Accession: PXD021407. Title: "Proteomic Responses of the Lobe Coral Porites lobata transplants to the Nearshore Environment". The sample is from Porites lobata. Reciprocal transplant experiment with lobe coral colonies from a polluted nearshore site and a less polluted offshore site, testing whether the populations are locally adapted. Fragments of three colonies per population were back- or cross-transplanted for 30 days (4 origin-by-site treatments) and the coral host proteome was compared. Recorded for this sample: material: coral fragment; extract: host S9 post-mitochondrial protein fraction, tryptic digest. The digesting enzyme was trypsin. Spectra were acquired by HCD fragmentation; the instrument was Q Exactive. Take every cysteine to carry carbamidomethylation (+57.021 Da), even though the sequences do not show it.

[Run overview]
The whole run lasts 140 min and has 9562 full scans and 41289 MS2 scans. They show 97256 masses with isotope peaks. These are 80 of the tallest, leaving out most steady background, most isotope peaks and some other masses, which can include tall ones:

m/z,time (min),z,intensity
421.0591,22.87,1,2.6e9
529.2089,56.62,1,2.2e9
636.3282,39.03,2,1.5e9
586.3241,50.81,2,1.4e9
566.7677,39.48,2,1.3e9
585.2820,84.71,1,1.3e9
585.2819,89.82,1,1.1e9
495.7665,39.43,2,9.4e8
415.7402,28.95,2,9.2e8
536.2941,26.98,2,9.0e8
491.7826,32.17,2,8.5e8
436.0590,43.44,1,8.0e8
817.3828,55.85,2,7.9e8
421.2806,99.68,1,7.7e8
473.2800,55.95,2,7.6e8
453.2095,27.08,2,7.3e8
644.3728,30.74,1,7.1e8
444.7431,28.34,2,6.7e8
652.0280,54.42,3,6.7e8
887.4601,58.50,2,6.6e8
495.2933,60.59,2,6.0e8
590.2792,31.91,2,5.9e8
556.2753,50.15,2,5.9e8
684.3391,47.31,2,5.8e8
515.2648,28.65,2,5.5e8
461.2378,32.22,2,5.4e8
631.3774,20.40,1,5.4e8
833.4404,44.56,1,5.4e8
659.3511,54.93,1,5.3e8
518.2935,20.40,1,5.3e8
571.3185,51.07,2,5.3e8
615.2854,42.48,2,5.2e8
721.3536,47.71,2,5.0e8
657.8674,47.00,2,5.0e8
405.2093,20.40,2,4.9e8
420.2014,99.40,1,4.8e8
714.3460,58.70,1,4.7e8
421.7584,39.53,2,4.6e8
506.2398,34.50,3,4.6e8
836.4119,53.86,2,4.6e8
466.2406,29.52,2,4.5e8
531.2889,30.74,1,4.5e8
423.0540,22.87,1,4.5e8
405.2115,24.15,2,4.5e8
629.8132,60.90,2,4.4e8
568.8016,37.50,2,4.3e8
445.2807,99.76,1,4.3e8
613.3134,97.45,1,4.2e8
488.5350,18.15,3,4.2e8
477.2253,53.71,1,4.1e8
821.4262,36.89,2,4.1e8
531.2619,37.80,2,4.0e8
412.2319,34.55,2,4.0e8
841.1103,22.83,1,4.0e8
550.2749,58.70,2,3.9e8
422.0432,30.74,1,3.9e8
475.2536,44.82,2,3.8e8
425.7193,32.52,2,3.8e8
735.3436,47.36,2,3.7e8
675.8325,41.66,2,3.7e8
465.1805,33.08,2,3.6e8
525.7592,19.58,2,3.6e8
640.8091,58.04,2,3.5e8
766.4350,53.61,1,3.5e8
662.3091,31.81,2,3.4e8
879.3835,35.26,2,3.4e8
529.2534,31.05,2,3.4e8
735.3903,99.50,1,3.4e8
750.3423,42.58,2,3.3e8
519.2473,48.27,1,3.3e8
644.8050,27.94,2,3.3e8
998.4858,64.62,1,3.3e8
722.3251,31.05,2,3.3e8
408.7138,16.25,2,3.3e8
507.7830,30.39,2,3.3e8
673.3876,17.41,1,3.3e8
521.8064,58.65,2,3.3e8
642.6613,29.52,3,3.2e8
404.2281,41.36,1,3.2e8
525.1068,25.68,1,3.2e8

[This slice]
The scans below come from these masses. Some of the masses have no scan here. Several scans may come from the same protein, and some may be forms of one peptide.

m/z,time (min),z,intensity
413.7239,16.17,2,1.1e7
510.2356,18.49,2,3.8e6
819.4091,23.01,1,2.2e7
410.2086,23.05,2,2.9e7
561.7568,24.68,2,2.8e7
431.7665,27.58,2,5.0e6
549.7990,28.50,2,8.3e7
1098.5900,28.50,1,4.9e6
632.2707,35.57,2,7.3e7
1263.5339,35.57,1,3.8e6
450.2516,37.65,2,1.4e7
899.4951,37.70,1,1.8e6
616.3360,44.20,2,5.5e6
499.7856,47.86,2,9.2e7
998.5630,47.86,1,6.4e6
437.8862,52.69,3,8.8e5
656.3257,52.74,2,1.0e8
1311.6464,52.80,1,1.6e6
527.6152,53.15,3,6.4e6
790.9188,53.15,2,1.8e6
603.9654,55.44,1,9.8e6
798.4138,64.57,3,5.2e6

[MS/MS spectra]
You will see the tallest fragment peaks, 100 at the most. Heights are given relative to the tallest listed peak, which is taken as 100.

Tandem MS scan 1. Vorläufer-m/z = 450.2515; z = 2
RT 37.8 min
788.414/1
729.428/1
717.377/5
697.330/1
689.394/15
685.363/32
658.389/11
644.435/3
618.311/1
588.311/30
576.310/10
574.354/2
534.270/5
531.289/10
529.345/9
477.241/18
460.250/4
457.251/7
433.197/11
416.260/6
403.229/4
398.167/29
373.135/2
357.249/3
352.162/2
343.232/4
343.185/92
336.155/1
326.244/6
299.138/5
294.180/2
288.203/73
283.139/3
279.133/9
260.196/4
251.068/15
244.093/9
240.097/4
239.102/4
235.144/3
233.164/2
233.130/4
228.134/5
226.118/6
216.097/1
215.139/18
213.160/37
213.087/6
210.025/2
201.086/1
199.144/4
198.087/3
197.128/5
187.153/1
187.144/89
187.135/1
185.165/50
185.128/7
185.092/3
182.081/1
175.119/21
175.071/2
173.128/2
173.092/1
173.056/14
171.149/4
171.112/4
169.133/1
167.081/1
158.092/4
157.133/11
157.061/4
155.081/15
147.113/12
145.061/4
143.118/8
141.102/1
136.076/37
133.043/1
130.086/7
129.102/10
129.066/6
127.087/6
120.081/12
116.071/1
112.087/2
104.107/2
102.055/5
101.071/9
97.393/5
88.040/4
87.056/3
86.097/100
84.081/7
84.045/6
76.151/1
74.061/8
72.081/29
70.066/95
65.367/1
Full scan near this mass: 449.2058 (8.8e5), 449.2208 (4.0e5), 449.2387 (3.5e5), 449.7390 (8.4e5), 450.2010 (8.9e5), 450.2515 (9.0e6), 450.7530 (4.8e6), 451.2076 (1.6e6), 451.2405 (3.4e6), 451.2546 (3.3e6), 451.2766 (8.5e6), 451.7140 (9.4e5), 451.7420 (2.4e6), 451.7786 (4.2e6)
Peptide matches:
1. TLPGAGDIR (99%)
Peak annotations:
175.119 y1
288.203 y2
403.229 y3
460.250 y4
531.289 y5
588.311 y6
685.363 y7
343.185 y7++
215.139 b2
158.092 y1-NH3
197.128 b2-H2O
294.180 b3-H2O
74.061 a1
187.144 a2
101.071 internal GA-CO
127.087 internal PG-CO
129.066 internal GA
145.061 internal GD-CO
155.081 internal PG
173.056 internal GD
226.118 internal PGA
244.093 internal AGD
283.139 internal PGAG
398.167 internal PGAGD
70.066 imm P
86.097 imm L/I
88.040 imm D
112.087 imm R-NH3

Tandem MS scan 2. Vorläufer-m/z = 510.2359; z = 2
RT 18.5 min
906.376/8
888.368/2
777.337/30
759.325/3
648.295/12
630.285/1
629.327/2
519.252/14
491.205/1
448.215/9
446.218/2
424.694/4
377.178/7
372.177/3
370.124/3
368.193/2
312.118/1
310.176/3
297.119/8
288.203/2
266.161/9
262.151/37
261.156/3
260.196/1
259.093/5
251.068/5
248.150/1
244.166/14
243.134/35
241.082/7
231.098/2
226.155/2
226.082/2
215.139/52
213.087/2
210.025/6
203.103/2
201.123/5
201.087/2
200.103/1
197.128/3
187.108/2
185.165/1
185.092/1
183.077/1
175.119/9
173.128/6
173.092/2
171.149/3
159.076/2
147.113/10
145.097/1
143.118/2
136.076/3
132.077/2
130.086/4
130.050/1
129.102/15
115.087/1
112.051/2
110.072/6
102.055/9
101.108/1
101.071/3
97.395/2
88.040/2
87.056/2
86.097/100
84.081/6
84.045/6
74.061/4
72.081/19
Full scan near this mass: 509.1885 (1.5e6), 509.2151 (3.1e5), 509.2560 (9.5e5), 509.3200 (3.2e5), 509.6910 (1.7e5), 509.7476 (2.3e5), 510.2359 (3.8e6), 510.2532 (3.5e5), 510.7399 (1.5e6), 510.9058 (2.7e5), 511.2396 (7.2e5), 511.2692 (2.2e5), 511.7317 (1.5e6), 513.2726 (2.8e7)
Peptide matches:
1. IEEEAADSR (99%)
Peak annotations:
175.119 y1
262.151 y2
377.178 y3
448.215 y4
519.252 y5
648.295 y6
777.337 y7
906.376 y8
243.134 b2
372.177 b3
630.285 y6-H2O
759.325 y7-H2O
888.368 y8-H2O
215.139 a2
173.092 internal EA-CO
183.077 internal EA-H2O
201.087 internal EA
231.098 internal EE-CO
241.082 internal EE-H2O
259.093 internal EE
84.045 imm E-H2O
86.097 imm L/I
88.040 imm D
102.055 imm E

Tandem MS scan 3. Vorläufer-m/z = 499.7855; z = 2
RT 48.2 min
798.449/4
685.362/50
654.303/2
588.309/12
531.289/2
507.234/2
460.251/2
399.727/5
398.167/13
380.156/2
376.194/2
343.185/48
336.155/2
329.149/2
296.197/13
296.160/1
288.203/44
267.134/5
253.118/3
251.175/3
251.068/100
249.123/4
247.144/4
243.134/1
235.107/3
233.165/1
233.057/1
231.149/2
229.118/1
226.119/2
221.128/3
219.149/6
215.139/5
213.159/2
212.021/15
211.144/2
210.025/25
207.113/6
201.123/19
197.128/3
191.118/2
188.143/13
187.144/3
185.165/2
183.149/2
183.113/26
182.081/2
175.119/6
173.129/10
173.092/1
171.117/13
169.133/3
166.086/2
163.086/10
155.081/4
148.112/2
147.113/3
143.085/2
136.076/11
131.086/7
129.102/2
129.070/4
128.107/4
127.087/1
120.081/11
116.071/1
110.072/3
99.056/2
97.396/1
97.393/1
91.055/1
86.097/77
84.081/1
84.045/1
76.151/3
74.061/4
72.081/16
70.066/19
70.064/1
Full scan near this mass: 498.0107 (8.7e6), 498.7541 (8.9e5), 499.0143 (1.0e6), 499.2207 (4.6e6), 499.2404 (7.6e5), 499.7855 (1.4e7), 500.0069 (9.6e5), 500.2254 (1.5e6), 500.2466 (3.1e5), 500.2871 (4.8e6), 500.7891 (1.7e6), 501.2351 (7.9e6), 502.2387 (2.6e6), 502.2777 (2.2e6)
Relative to scan 1, this peptide measures about 99.07 Da heavier. Shared peaks include that scan's y1, y2, y4, y5, y6, y7 and y7++.
Peptide matches:
1. VTLPGAGDIR (99%)
Peak annotations:
175.119 y1
288.203 y2
460.251 y4
531.289 y5
588.309 y6
685.362 y7
343.185 y7++
798.449 y8
399.727 y8++
201.123 b2
183.113 b2-H2O
296.197 b3-H2O
173.129 a2
127.087 internal PG-CO
155.081 internal PG
183.149 internal LP-CO
187.144 internal TL-CO
197.128 internal TL-H2O
211.144 internal LP
215.139 internal TL
226.119 internal PGA
229.118 internal DI
398.167 internal PGAGD
70.066 imm P
72.081 imm V
74.061 imm T
86.097 imm L/I

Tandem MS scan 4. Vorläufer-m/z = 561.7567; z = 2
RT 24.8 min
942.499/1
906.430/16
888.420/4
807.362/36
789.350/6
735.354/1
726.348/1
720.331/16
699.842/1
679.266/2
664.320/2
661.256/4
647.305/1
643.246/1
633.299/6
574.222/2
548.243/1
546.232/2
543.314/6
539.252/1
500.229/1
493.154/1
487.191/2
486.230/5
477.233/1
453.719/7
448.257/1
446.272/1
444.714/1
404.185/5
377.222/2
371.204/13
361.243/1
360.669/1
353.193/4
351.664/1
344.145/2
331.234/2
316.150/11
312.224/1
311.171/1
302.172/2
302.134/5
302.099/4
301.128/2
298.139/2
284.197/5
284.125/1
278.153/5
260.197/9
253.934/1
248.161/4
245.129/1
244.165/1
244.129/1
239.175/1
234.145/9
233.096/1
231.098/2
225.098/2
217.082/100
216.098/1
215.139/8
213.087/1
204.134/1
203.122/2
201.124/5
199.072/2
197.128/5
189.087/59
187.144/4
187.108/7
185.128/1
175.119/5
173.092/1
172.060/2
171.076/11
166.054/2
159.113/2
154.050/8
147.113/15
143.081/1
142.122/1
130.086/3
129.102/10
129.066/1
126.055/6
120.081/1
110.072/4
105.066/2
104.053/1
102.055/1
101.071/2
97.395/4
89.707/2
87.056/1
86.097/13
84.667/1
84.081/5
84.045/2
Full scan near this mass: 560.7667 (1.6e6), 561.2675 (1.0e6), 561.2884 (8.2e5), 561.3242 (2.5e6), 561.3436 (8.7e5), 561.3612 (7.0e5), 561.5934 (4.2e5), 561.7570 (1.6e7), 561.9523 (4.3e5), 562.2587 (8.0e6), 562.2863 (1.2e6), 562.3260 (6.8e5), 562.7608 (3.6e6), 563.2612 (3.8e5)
Peptide matches:
1. SEVSSFDHSK (99%)
Peak annotations:
147.113 y1
234.145 y2
371.204 y3
486.230 y4
633.299 y5
720.331 y6
360.669 y6++
807.362 y7
404.185 y7++
906.430 y8
453.719 y8++
217.082 b2
316.150 b3
129.102 y1-H2O
130.086 y1-NH3
353.193 y3-H2O
351.664 y6-H2O++
789.350 y7-H2O
888.420 y8-H2O
444.714 y8-H2O++
199.072 b2-H2O
298.139 b3-H2O
189.087 a2
159.113 internal VS-CO
187.108 internal VS
225.098 internal HS
487.191 internal SFDH
84.045 imm E-H2O
84.081 imm K-NH3
102.055 imm E
110.072 imm H
120.081 imm F

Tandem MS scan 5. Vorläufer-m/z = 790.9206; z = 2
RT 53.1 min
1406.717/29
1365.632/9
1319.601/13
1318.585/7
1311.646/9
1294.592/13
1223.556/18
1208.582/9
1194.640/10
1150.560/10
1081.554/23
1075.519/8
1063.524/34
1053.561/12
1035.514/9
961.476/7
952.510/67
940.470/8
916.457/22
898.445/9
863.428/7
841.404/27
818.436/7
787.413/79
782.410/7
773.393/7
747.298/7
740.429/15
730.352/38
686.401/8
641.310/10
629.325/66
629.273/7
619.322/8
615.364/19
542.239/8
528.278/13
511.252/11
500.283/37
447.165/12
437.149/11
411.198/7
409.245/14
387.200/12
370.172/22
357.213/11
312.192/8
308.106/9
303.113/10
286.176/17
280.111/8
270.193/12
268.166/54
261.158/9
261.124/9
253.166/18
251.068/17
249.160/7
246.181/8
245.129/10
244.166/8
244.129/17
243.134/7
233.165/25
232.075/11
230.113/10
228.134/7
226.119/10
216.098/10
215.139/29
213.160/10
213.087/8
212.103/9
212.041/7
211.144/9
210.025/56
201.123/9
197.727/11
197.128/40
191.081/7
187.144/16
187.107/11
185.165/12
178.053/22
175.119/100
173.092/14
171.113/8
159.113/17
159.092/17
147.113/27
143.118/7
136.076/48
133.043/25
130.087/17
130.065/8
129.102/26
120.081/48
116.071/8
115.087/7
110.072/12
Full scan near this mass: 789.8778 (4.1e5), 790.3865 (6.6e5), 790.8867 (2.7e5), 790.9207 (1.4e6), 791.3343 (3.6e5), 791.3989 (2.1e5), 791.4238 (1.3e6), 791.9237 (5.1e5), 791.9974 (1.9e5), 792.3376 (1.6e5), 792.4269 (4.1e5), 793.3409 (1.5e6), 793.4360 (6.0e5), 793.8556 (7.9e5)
Peptide matches:
1. LREELVPDELPDR (99%)
Peak annotations:
175.119 y1
387.200 y3
500.283 y4
629.325 y5
841.404 y7
940.470 y8
1053.561 y9
1311.646 y11
270.193 b2
528.278 b4
740.429 b6
952.510 b8
1081.554 b9
1194.640 b10
1406.717 b12
370.172 y3-NH3
253.166 b2-NH3
511.252 b4-NH3
782.410 precursor-NH3++

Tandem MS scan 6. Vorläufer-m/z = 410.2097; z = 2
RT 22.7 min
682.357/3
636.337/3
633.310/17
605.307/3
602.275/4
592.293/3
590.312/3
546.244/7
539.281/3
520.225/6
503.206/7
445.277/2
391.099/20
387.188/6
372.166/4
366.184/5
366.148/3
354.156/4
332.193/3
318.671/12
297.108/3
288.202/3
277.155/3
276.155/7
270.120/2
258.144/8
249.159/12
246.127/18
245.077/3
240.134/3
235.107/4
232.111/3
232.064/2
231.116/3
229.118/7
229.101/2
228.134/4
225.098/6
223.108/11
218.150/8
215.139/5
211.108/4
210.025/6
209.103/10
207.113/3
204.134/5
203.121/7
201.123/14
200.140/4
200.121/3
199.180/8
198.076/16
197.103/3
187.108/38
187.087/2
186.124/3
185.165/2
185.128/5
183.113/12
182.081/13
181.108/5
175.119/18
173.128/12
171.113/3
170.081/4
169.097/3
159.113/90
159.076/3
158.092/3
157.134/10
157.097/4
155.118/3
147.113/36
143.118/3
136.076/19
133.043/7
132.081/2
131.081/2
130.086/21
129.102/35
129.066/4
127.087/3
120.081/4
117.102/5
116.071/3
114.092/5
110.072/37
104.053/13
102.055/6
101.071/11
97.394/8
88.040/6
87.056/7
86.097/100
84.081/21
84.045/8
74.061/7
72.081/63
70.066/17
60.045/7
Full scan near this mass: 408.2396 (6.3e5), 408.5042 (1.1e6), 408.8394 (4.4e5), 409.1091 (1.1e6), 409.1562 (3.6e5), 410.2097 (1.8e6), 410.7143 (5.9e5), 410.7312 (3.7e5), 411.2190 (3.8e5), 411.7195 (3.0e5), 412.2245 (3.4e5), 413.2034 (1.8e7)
Peptide matches:
1. SVIDEEK (60%)
Peak annotations:
147.113 y1
276.155 y2
520.225 y4
633.310 y5
187.108 b2
129.102 y1-H2O
130.086 y1-NH3
258.144 y2-H2O
387.188 y3-H2O
169.097 b2-H2O
60.045 a1
159.113 a2
201.123 internal ID-CO
229.118 internal ID
245.077 internal DE
72.081 imm V
84.045 imm E-H2O
84.081 imm K-NH3
86.097 imm L/I
88.040 imm D
102.055 imm E

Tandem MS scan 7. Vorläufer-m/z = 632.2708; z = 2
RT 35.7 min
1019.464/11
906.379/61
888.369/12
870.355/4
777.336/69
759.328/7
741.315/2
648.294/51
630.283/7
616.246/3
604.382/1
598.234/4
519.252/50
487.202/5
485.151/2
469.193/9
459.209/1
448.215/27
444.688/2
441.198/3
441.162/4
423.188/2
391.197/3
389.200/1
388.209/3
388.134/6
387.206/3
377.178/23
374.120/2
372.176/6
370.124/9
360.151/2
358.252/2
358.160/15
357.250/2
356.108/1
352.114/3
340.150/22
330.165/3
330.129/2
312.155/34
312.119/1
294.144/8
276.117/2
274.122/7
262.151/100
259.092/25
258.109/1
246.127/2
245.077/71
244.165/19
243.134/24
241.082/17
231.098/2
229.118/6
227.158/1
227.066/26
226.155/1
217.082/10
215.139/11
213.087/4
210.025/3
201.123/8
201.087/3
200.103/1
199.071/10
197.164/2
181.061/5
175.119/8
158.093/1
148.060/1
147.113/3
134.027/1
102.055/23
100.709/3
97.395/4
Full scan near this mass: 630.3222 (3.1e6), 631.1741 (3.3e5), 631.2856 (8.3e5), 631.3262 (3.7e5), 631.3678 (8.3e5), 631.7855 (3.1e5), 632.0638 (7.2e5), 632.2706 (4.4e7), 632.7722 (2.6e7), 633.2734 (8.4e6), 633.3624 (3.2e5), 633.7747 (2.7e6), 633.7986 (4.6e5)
Compared with scan 2, the neutral mass is about 244.07 Da heavier. The peaks in common include scan 2's y1, y2, y3, y4, y5, y6, y7 and y8. Shifted by that mass: scan 2's b2 to 487.202 (b4 here), b3 to 616.246 (b5 here).
Peptide matches:
1. EDIEEEAADSR (99%)
Peak annotations:
175.119 y1
262.151 y2
377.178 y3
448.215 y4
519.252 y5
648.294 y6
777.336 y7
906.379 y8
1019.464 y9
245.077 b2
358.160 b3
487.202 b4
616.246 b5
158.093 y1-NH3
360.151 y3-NH3
630.283 y6-H2O
759.328 y7-H2O
888.369 y8-H2O
444.688 y8-H2O++
227.066 b2-H2O
340.150 b3-H2O
469.193 b4-H2O
598.234 b5-H2O
102.055 a1
217.082 a2
330.165 a3
459.209 a4
201.087 internal EA
201.123 internal DI-CO
215.139 internal IE-CO
229.118 internal DI
231.098 internal EE-CO
241.082 internal EE-H2O
243.134 internal IE
258.109 internal AAD
259.092 internal EE
312.119 internal EEA-H2O
330.129 internal EEA
370.124 internal EEE-H2O
372.176 internal IEE
388.134 internal EEE

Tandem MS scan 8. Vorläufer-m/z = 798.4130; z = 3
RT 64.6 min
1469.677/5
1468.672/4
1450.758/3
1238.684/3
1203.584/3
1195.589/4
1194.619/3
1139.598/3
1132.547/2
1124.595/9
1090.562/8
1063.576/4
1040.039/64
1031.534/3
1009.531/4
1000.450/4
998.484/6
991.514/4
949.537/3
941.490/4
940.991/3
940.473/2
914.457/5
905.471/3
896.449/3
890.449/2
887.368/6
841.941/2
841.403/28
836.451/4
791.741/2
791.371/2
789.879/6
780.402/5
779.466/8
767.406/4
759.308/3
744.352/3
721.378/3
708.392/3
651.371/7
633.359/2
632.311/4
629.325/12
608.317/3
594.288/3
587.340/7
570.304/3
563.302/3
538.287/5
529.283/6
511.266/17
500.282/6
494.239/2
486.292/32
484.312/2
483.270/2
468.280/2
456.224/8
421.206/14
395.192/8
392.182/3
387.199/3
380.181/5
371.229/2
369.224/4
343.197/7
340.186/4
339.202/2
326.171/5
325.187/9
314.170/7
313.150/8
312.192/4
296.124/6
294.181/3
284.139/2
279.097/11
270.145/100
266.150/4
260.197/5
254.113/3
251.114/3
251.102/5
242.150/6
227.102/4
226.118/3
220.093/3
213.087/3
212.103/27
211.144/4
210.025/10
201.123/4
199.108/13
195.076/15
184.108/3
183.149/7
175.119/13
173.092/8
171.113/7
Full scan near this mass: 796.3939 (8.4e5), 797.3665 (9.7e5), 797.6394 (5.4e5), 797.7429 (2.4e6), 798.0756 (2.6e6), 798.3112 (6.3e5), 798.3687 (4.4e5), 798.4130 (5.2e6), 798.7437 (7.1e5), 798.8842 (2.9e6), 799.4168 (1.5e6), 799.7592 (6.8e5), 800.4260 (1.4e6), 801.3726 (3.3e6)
Peptide matches:
1. NPTPTAQTLREELVPDELPDR selected as M+2 (99%)
Peak annotations:
175.119 y1
387.199 y3
500.282 y4
629.325 y5
744.352 y6
841.403 y7
421.206 y7++
940.473 y8
905.471 y15++
940.991 y16++
991.514 y17++
1040.039 y18++
1090.562 y19++
212.103 b2
313.150 b3
1031.534 y18-NH3++
195.076 b2-NH3
296.124 b3-NH3
767.406 b14-NH3++
184.108 a2
791.741 precursor-H2O+++
270.145 internal PTA
325.187 internal QTL-H2O
326.171 internal LPD
340.186 internal ELP
343.197 internal QTL
941.490 y16++ isotope

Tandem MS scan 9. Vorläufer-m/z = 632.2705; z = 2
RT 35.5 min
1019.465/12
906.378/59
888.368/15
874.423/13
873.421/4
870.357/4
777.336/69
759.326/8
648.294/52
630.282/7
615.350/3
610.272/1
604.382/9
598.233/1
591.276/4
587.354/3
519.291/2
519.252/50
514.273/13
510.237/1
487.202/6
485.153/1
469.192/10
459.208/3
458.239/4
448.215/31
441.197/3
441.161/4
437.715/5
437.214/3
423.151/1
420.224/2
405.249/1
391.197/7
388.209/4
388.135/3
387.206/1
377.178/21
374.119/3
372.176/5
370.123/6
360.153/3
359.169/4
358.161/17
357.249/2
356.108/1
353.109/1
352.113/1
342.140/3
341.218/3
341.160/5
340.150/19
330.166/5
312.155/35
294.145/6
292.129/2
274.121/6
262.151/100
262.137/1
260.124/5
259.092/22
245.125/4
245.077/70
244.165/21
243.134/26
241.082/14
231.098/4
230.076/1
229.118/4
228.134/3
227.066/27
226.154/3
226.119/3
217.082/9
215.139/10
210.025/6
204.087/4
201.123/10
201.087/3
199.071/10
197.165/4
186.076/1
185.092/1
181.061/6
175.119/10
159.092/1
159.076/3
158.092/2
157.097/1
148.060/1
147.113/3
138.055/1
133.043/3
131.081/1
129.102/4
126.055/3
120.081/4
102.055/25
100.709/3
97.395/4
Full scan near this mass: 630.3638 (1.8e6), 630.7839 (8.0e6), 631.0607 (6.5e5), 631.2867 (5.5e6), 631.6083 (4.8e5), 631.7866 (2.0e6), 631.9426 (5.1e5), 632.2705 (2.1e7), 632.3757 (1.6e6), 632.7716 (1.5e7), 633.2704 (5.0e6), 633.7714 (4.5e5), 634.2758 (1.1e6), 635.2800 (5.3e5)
The same precursor as scan 7 and at about the same time. Shared peaks include that scan's y2, y3, y4, y5, y6, y7, y8 and y9.
Peptide matches:
1. EDIEEEAADSR (99%)
Peak annotations:
175.119 y1
262.151 y2
377.178 y3
448.215 y4
519.252 y5
648.294 y6
777.336 y7
906.378 y8
1019.465 y9
510.237 y9++
245.077 b2
358.161 b3
487.202 b4
158.092 y1-NH3
245.125 y2-NH3
359.169 y3-H2O
360.153 y3-NH3
630.282 y6-H2O
759.326 y7-H2O
888.368 y8-H2O
227.066 b2-H2O
340.150 b3-H2O
469.192 b4-H2O
598.233 b5-H2O
102.055 a1
217.082 a2
330.166 a3
459.208 a4
201.087 internal EA
201.123 internal DI-CO
215.139 internal IE-CO
229.118 internal DI
231.098 internal EE-CO
241.082 internal EE-H2O
243.134 internal IE
259.092 internal EE
370.123 internal EEE-H2O
372.176 internal IEE
388.135 internal EEE

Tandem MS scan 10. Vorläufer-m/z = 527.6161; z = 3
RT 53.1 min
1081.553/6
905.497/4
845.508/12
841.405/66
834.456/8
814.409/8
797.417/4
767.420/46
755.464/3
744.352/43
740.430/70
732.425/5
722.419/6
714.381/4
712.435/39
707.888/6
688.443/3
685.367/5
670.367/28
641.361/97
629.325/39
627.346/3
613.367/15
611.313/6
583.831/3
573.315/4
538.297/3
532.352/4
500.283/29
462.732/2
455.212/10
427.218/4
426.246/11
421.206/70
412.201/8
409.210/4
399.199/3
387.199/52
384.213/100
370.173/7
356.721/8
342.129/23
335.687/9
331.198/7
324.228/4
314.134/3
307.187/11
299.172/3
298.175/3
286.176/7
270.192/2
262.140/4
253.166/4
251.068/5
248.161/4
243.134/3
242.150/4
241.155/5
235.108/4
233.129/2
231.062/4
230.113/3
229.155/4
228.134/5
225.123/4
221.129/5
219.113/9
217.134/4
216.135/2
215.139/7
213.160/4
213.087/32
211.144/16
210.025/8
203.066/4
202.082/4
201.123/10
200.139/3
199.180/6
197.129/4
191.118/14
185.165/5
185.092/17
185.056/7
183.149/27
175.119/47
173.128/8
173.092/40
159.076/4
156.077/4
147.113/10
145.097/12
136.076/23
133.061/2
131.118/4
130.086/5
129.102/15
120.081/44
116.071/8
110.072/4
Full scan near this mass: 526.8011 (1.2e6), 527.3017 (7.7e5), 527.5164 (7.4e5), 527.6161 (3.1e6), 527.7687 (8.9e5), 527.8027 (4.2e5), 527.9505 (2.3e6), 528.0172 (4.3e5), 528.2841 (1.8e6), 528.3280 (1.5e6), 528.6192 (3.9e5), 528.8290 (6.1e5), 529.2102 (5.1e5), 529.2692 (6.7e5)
Same neutral mass as scan 5, at another charge and at about the same time. Recurring here: scan 5's b2, b6, b9, y1, y3, y4, y5 and y7.
Peptide matches:
1. LREELVPDELPDR (99%)
Peak annotations:
175.119 y1
387.199 y3
500.283 y4
629.325 y5
744.352 y6
841.405 y7
421.206 y7++
270.192 b2
641.361 b5
740.430 b6
1081.553 b9
370.173 y3-NH3
611.313 y5-H2O
412.201 y7-H2O++
253.166 b2-NH3
191.118 b3-H2O++
722.419 b6-H2O
613.367 a5
712.435 a6
183.149 internal LP-CO
185.092 internal PD-CO
185.165 internal LV-CO
197.129 internal VP
211.144 internal LP
213.087 internal PD
213.160 internal LV
215.139 internal EL-CO
225.123 internal EL-H2O
243.134 internal EL
342.129 internal PDE
455.212 internal PDEL

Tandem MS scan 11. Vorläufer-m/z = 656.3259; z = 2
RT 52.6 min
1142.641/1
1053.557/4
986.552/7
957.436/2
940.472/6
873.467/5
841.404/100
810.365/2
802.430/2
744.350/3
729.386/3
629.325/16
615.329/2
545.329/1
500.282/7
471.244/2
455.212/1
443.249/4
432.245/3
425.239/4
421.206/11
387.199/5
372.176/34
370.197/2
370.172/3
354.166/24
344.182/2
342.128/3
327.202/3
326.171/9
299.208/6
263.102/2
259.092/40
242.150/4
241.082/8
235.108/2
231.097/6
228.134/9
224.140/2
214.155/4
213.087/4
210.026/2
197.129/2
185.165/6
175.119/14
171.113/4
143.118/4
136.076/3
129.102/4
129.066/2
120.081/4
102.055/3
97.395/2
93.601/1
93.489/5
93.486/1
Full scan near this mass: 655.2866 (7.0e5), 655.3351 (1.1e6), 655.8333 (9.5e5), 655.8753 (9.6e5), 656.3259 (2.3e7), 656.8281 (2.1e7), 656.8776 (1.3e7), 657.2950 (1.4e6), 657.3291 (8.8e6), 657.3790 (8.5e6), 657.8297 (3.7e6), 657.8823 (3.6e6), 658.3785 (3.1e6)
Against scan 10, the neutral mass is about 269.19 Da lighter. The peaks in common include scan 10's y1, y3, y4, y5, y6, y7 and y7++. Shifted by that mass: that scan's b5 to 372.176 (b3 here), b6 to 471.244 (b4 here).
Peptide matches:
1. EELVPDELPDR (99%)
Peak annotations:
175.119 y1
387.199 y3
500.282 y4
629.325 y5
744.350 y6
841.404 y7
421.206 y7++
940.472 y8
1053.557 y9
259.092 b2
372.176 b3
471.244 b4
370.172 y3-NH3
241.082 b2-H2O
354.166 b3-H2O
102.055 a1
231.097 a2
344.182 a3
443.249 a4
197.129 internal VP
213.087 internal PD
326.171 internal LPD
342.128 internal PDE
425.239 internal LVPD
455.212 internal PDEL

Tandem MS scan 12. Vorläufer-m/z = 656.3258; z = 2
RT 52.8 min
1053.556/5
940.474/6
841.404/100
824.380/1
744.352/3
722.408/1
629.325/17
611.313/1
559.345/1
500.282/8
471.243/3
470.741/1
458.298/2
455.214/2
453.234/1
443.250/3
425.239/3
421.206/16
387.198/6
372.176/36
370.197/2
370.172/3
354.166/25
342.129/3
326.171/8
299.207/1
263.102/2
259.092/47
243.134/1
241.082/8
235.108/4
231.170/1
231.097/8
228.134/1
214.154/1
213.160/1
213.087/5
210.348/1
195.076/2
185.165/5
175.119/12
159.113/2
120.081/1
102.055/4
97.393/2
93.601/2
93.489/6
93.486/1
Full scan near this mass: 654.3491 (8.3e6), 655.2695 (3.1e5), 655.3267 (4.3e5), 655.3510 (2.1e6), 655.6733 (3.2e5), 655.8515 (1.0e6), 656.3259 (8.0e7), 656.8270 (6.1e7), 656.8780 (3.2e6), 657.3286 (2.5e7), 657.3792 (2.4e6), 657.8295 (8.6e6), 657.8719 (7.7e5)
The same precursor as scan 11 and at about the same time. Shared peaks include scan 11's y3, y4, y5, y6, y7, y7++, y8 and y9.
Peptide matches:
1. EELVPDELPDR (99%)
Peak annotations:
175.119 y1
387.198 y3
500.282 y4
629.325 y5
744.352 y6
841.404 y7
421.206 y7++
940.474 y8
470.741 y8++
1053.556 y9
259.092 b2
372.176 b3
471.243 b4
370.172 y3-NH3
611.313 y5-H2O
824.380 y7-NH3
241.082 b2-H2O
354.166 b3-H2O
453.234 b4-H2O
102.055 a1
231.097 a2
443.250 a4
185.165 internal LV-CO
213.087 internal PD
213.160 internal LV
243.134 internal EL
326.171 internal LPD
342.129 internal PDE
425.239 internal LVPD
455.214 internal PDEL

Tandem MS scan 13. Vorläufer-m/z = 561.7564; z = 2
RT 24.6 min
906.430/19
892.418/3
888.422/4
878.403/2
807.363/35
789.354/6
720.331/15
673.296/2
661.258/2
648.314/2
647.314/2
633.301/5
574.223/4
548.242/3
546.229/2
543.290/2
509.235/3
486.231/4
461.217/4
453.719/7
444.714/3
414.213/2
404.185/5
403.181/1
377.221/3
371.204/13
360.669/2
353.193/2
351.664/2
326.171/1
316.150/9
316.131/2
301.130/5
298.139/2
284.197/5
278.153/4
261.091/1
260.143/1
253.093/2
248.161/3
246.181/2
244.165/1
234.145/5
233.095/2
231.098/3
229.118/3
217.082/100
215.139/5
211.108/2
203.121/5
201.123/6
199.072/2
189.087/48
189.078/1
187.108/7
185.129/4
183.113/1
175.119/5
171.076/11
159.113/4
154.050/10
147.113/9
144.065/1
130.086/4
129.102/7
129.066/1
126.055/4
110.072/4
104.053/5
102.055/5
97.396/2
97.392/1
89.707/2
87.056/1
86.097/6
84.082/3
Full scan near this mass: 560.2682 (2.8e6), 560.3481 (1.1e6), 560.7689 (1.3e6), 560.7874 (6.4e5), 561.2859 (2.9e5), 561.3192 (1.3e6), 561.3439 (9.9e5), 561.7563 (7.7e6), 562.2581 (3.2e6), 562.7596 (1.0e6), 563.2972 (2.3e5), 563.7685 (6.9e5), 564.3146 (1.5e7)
Same precursor as scan 4 and at about the same time. The peaks in common include scan 4's y4, y5, y6, y6++, y7, y7++, y8 and y8++.
Peptide matches:
1. SEVSSFDHSK (99%)
Peak annotations:
147.113 y1
234.145 y2
371.204 y3
486.231 y4
633.301 y5
720.331 y6
360.669 y6++
807.363 y7
404.185 y7++
906.430 y8
453.719 y8++
217.082 b2
316.150 b3
403.181 b4
129.102 y1-H2O
130.086 y1-NH3
353.193 y3-H2O
351.664 y6-H2O++
789.354 y7-H2O
888.422 y8-H2O
444.714 y8-H2O++
509.235 y9-H2O++
199.072 b2-H2O
298.139 b3-H2O
189.087 a2
159.113 internal VS-CO
187.108 internal VS
201.123 internal EV-CO
211.108 internal EV-H2O
229.118 internal EV
253.093 internal DH
84.082 imm K-NH3
102.055 imm E
110.072 imm H

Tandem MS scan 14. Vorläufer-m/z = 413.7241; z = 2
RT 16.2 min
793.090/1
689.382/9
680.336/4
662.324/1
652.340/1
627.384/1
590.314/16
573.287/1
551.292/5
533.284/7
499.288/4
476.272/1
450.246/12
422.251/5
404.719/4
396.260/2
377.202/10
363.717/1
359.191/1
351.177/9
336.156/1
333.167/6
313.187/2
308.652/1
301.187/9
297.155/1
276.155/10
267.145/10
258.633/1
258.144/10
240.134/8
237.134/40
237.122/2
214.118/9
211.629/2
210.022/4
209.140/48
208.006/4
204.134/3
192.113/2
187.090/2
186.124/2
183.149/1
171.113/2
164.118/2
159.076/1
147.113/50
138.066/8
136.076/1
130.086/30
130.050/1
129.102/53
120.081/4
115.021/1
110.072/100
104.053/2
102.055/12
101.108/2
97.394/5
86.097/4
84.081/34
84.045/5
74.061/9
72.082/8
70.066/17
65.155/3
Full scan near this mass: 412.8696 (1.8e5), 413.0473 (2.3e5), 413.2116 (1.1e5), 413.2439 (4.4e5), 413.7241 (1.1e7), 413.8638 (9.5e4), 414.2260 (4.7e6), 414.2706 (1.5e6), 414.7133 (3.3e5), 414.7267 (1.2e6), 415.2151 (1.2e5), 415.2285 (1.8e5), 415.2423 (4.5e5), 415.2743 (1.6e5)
Peptide matches:
1. HVNVTEK (99%)
Peak annotations:
147.113 y1
276.155 y2
377.202 y3
476.272 y4
590.314 y5
689.382 y6
237.134 b2
351.177 b3
450.246 b4
551.292 b5
680.336 b6
129.102 y1-H2O
130.086 y1-NH3
258.144 y2-H2O
359.191 y3-H2O
573.287 y5-NH3
333.167 b3-H2O
533.284 b5-H2O
267.145 b5-H2O++
662.324 b6-H2O
209.140 a2
422.251 a4
652.340 a6
404.719 precursor-H2O++
186.124 internal VN-CO
214.118 internal VN
313.187 internal VNV
72.082 imm V
74.061 imm T
84.045 imm E-H2O
84.081 imm K-NH3
101.108 imm K
102.055 imm E
110.072 imm H

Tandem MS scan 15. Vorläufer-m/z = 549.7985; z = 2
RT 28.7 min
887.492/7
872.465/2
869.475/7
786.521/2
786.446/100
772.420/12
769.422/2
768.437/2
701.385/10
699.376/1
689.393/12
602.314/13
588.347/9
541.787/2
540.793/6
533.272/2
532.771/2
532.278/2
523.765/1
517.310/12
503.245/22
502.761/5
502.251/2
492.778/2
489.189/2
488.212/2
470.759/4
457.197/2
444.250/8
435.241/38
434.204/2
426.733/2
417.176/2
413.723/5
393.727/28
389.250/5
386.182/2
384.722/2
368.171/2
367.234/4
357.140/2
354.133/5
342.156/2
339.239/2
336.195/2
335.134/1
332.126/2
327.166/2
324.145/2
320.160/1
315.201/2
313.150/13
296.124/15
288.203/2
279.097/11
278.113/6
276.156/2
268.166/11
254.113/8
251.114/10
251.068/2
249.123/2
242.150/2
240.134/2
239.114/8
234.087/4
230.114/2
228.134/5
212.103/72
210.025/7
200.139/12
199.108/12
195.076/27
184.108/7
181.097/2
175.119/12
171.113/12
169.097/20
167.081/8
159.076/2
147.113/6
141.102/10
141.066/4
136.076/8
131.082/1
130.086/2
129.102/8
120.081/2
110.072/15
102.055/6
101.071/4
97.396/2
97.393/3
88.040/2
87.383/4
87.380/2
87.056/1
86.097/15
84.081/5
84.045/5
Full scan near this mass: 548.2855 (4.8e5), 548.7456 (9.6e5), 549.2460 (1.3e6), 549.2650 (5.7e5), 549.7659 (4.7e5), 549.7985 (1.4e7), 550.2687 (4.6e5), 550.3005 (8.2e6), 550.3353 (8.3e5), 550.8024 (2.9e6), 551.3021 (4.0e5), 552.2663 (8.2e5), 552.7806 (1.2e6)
Peptide matches:
1. NPTPTAQTLR (99%)
Peak annotations:
175.119 y1
288.203 y2
389.250 y3
517.310 y4
588.347 y5
689.393 y6
786.446 y7
393.727 y7++
887.492 y8
444.250 y8++
492.778 y9++
212.103 b2
313.150 b3
336.195 y6-H2O++
768.437 y7-H2O
769.422 y7-NH3
384.722 y7-H2O++
869.475 y8-H2O
435.241 y8-H2O++
195.076 b2-NH3
296.124 b3-NH3
87.056 a1
184.108 a2
540.793 precursor-H2O++
171.113 internal PT-CO
181.097 internal PT-H2O
199.108 internal PT
230.114 internal QT
84.045 imm Q-NH3
86.097 imm L/I
101.071 imm Q

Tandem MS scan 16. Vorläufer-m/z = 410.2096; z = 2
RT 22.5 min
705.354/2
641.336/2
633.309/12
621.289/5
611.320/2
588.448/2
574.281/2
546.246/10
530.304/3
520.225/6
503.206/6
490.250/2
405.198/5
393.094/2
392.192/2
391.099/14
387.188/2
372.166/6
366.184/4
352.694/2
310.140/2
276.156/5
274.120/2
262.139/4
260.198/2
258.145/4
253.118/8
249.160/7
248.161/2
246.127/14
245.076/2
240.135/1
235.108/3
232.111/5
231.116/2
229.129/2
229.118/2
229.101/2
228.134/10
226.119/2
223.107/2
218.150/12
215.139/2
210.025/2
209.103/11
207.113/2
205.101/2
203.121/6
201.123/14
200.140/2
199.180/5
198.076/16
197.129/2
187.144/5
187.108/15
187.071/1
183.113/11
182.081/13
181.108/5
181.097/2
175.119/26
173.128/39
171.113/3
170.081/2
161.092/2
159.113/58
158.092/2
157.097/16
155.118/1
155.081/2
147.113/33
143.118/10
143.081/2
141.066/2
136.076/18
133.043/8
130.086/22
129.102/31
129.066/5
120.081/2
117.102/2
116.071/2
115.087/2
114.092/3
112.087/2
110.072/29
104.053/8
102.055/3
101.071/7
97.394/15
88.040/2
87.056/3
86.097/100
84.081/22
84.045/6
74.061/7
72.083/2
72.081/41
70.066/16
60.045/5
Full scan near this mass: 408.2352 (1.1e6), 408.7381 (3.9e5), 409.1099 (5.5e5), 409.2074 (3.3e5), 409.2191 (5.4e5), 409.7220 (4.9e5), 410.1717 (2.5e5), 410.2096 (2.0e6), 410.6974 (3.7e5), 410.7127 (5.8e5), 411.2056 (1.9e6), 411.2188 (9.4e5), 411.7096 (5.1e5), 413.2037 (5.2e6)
Peptide matches:
1. SVIDEEK (90%)
Peak annotations:
147.113 y1
276.156 y2
405.198 y3
520.225 y4
633.309 y5
187.108 b2
129.102 y1-H2O
130.086 y1-NH3
258.145 y2-H2O
387.188 y3-H2O
60.045 a1
159.113 a2
72.081 imm V
84.045 imm E-H2O
84.081 imm K-NH3
86.097 imm L/I
88.040 imm D
102.055 imm E

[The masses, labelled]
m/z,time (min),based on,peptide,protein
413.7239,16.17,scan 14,HVNVTEK,Thypedin (A0ABN8NT82)
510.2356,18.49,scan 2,IEEEAADSR,Thypedin (A0ABN8NT82)
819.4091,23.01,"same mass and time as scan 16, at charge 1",SVIDEEK,Thypedin (A0ABN8NT82)
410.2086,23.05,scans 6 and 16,SVIDEEK,Thypedin (A0ABN8NT82)
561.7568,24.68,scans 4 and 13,SEVSSFDHSK,Thypedin (A0ABN8NT82)
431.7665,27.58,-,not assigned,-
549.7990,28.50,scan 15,NPTPTAQTLR,Thypedin (A0ABN8NT82)
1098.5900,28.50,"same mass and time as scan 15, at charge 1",NPTPTAQTLR,Thypedin (A0ABN8NT82)
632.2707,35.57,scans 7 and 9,EDIEEEAADSR,Thypedin (A0ABN8NT82)
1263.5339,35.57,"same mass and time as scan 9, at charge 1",EDIEEEAADSR,Thypedin (A0ABN8NT82)
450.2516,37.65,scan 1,TLPGAGDIR,Thypedin (A0ABN8NT82)
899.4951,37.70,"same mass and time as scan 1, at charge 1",TLPGAGDIR,Thypedin (A0ABN8NT82)
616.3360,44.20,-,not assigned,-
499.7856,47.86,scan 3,VTLPGAGDIR,Thypedin (A0ABN8NT82)
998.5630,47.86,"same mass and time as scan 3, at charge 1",VTLPGAGDIR,Thypedin (A0ABN8NT82)
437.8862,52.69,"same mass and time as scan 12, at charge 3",EELVPDELPDR,Thypedin (A0ABN8NT82)
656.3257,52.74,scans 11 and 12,EELVPDELPDR,Thypedin (A0ABN8NT82)
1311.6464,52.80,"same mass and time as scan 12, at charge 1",EELVPDELPDR,Thypedin (A0ABN8NT82)
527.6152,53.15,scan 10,LREELVPDELPDR,Thypedin (A0ABN8NT82)
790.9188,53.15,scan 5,LREELVPDELPDR,Thypedin (A0ABN8NT82)
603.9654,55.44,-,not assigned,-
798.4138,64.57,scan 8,NPTPTAQTLREELVPDELPDR selected as M+2,Thypedin (A0ABN8NT82)

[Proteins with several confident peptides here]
- Scans 1, 2, 3, 4, 5, 7, 8, 9, 10, 11, 12, 13, 14, 15 and 16: 11 peptides of Thypedin (PLOB_00027377, A0ABN8NT82). These scans cover residues 291-297, 304-314, 334-343, 355-364, 380-386 and 410-430 of its 503 residues. Scan 6 may belong here too.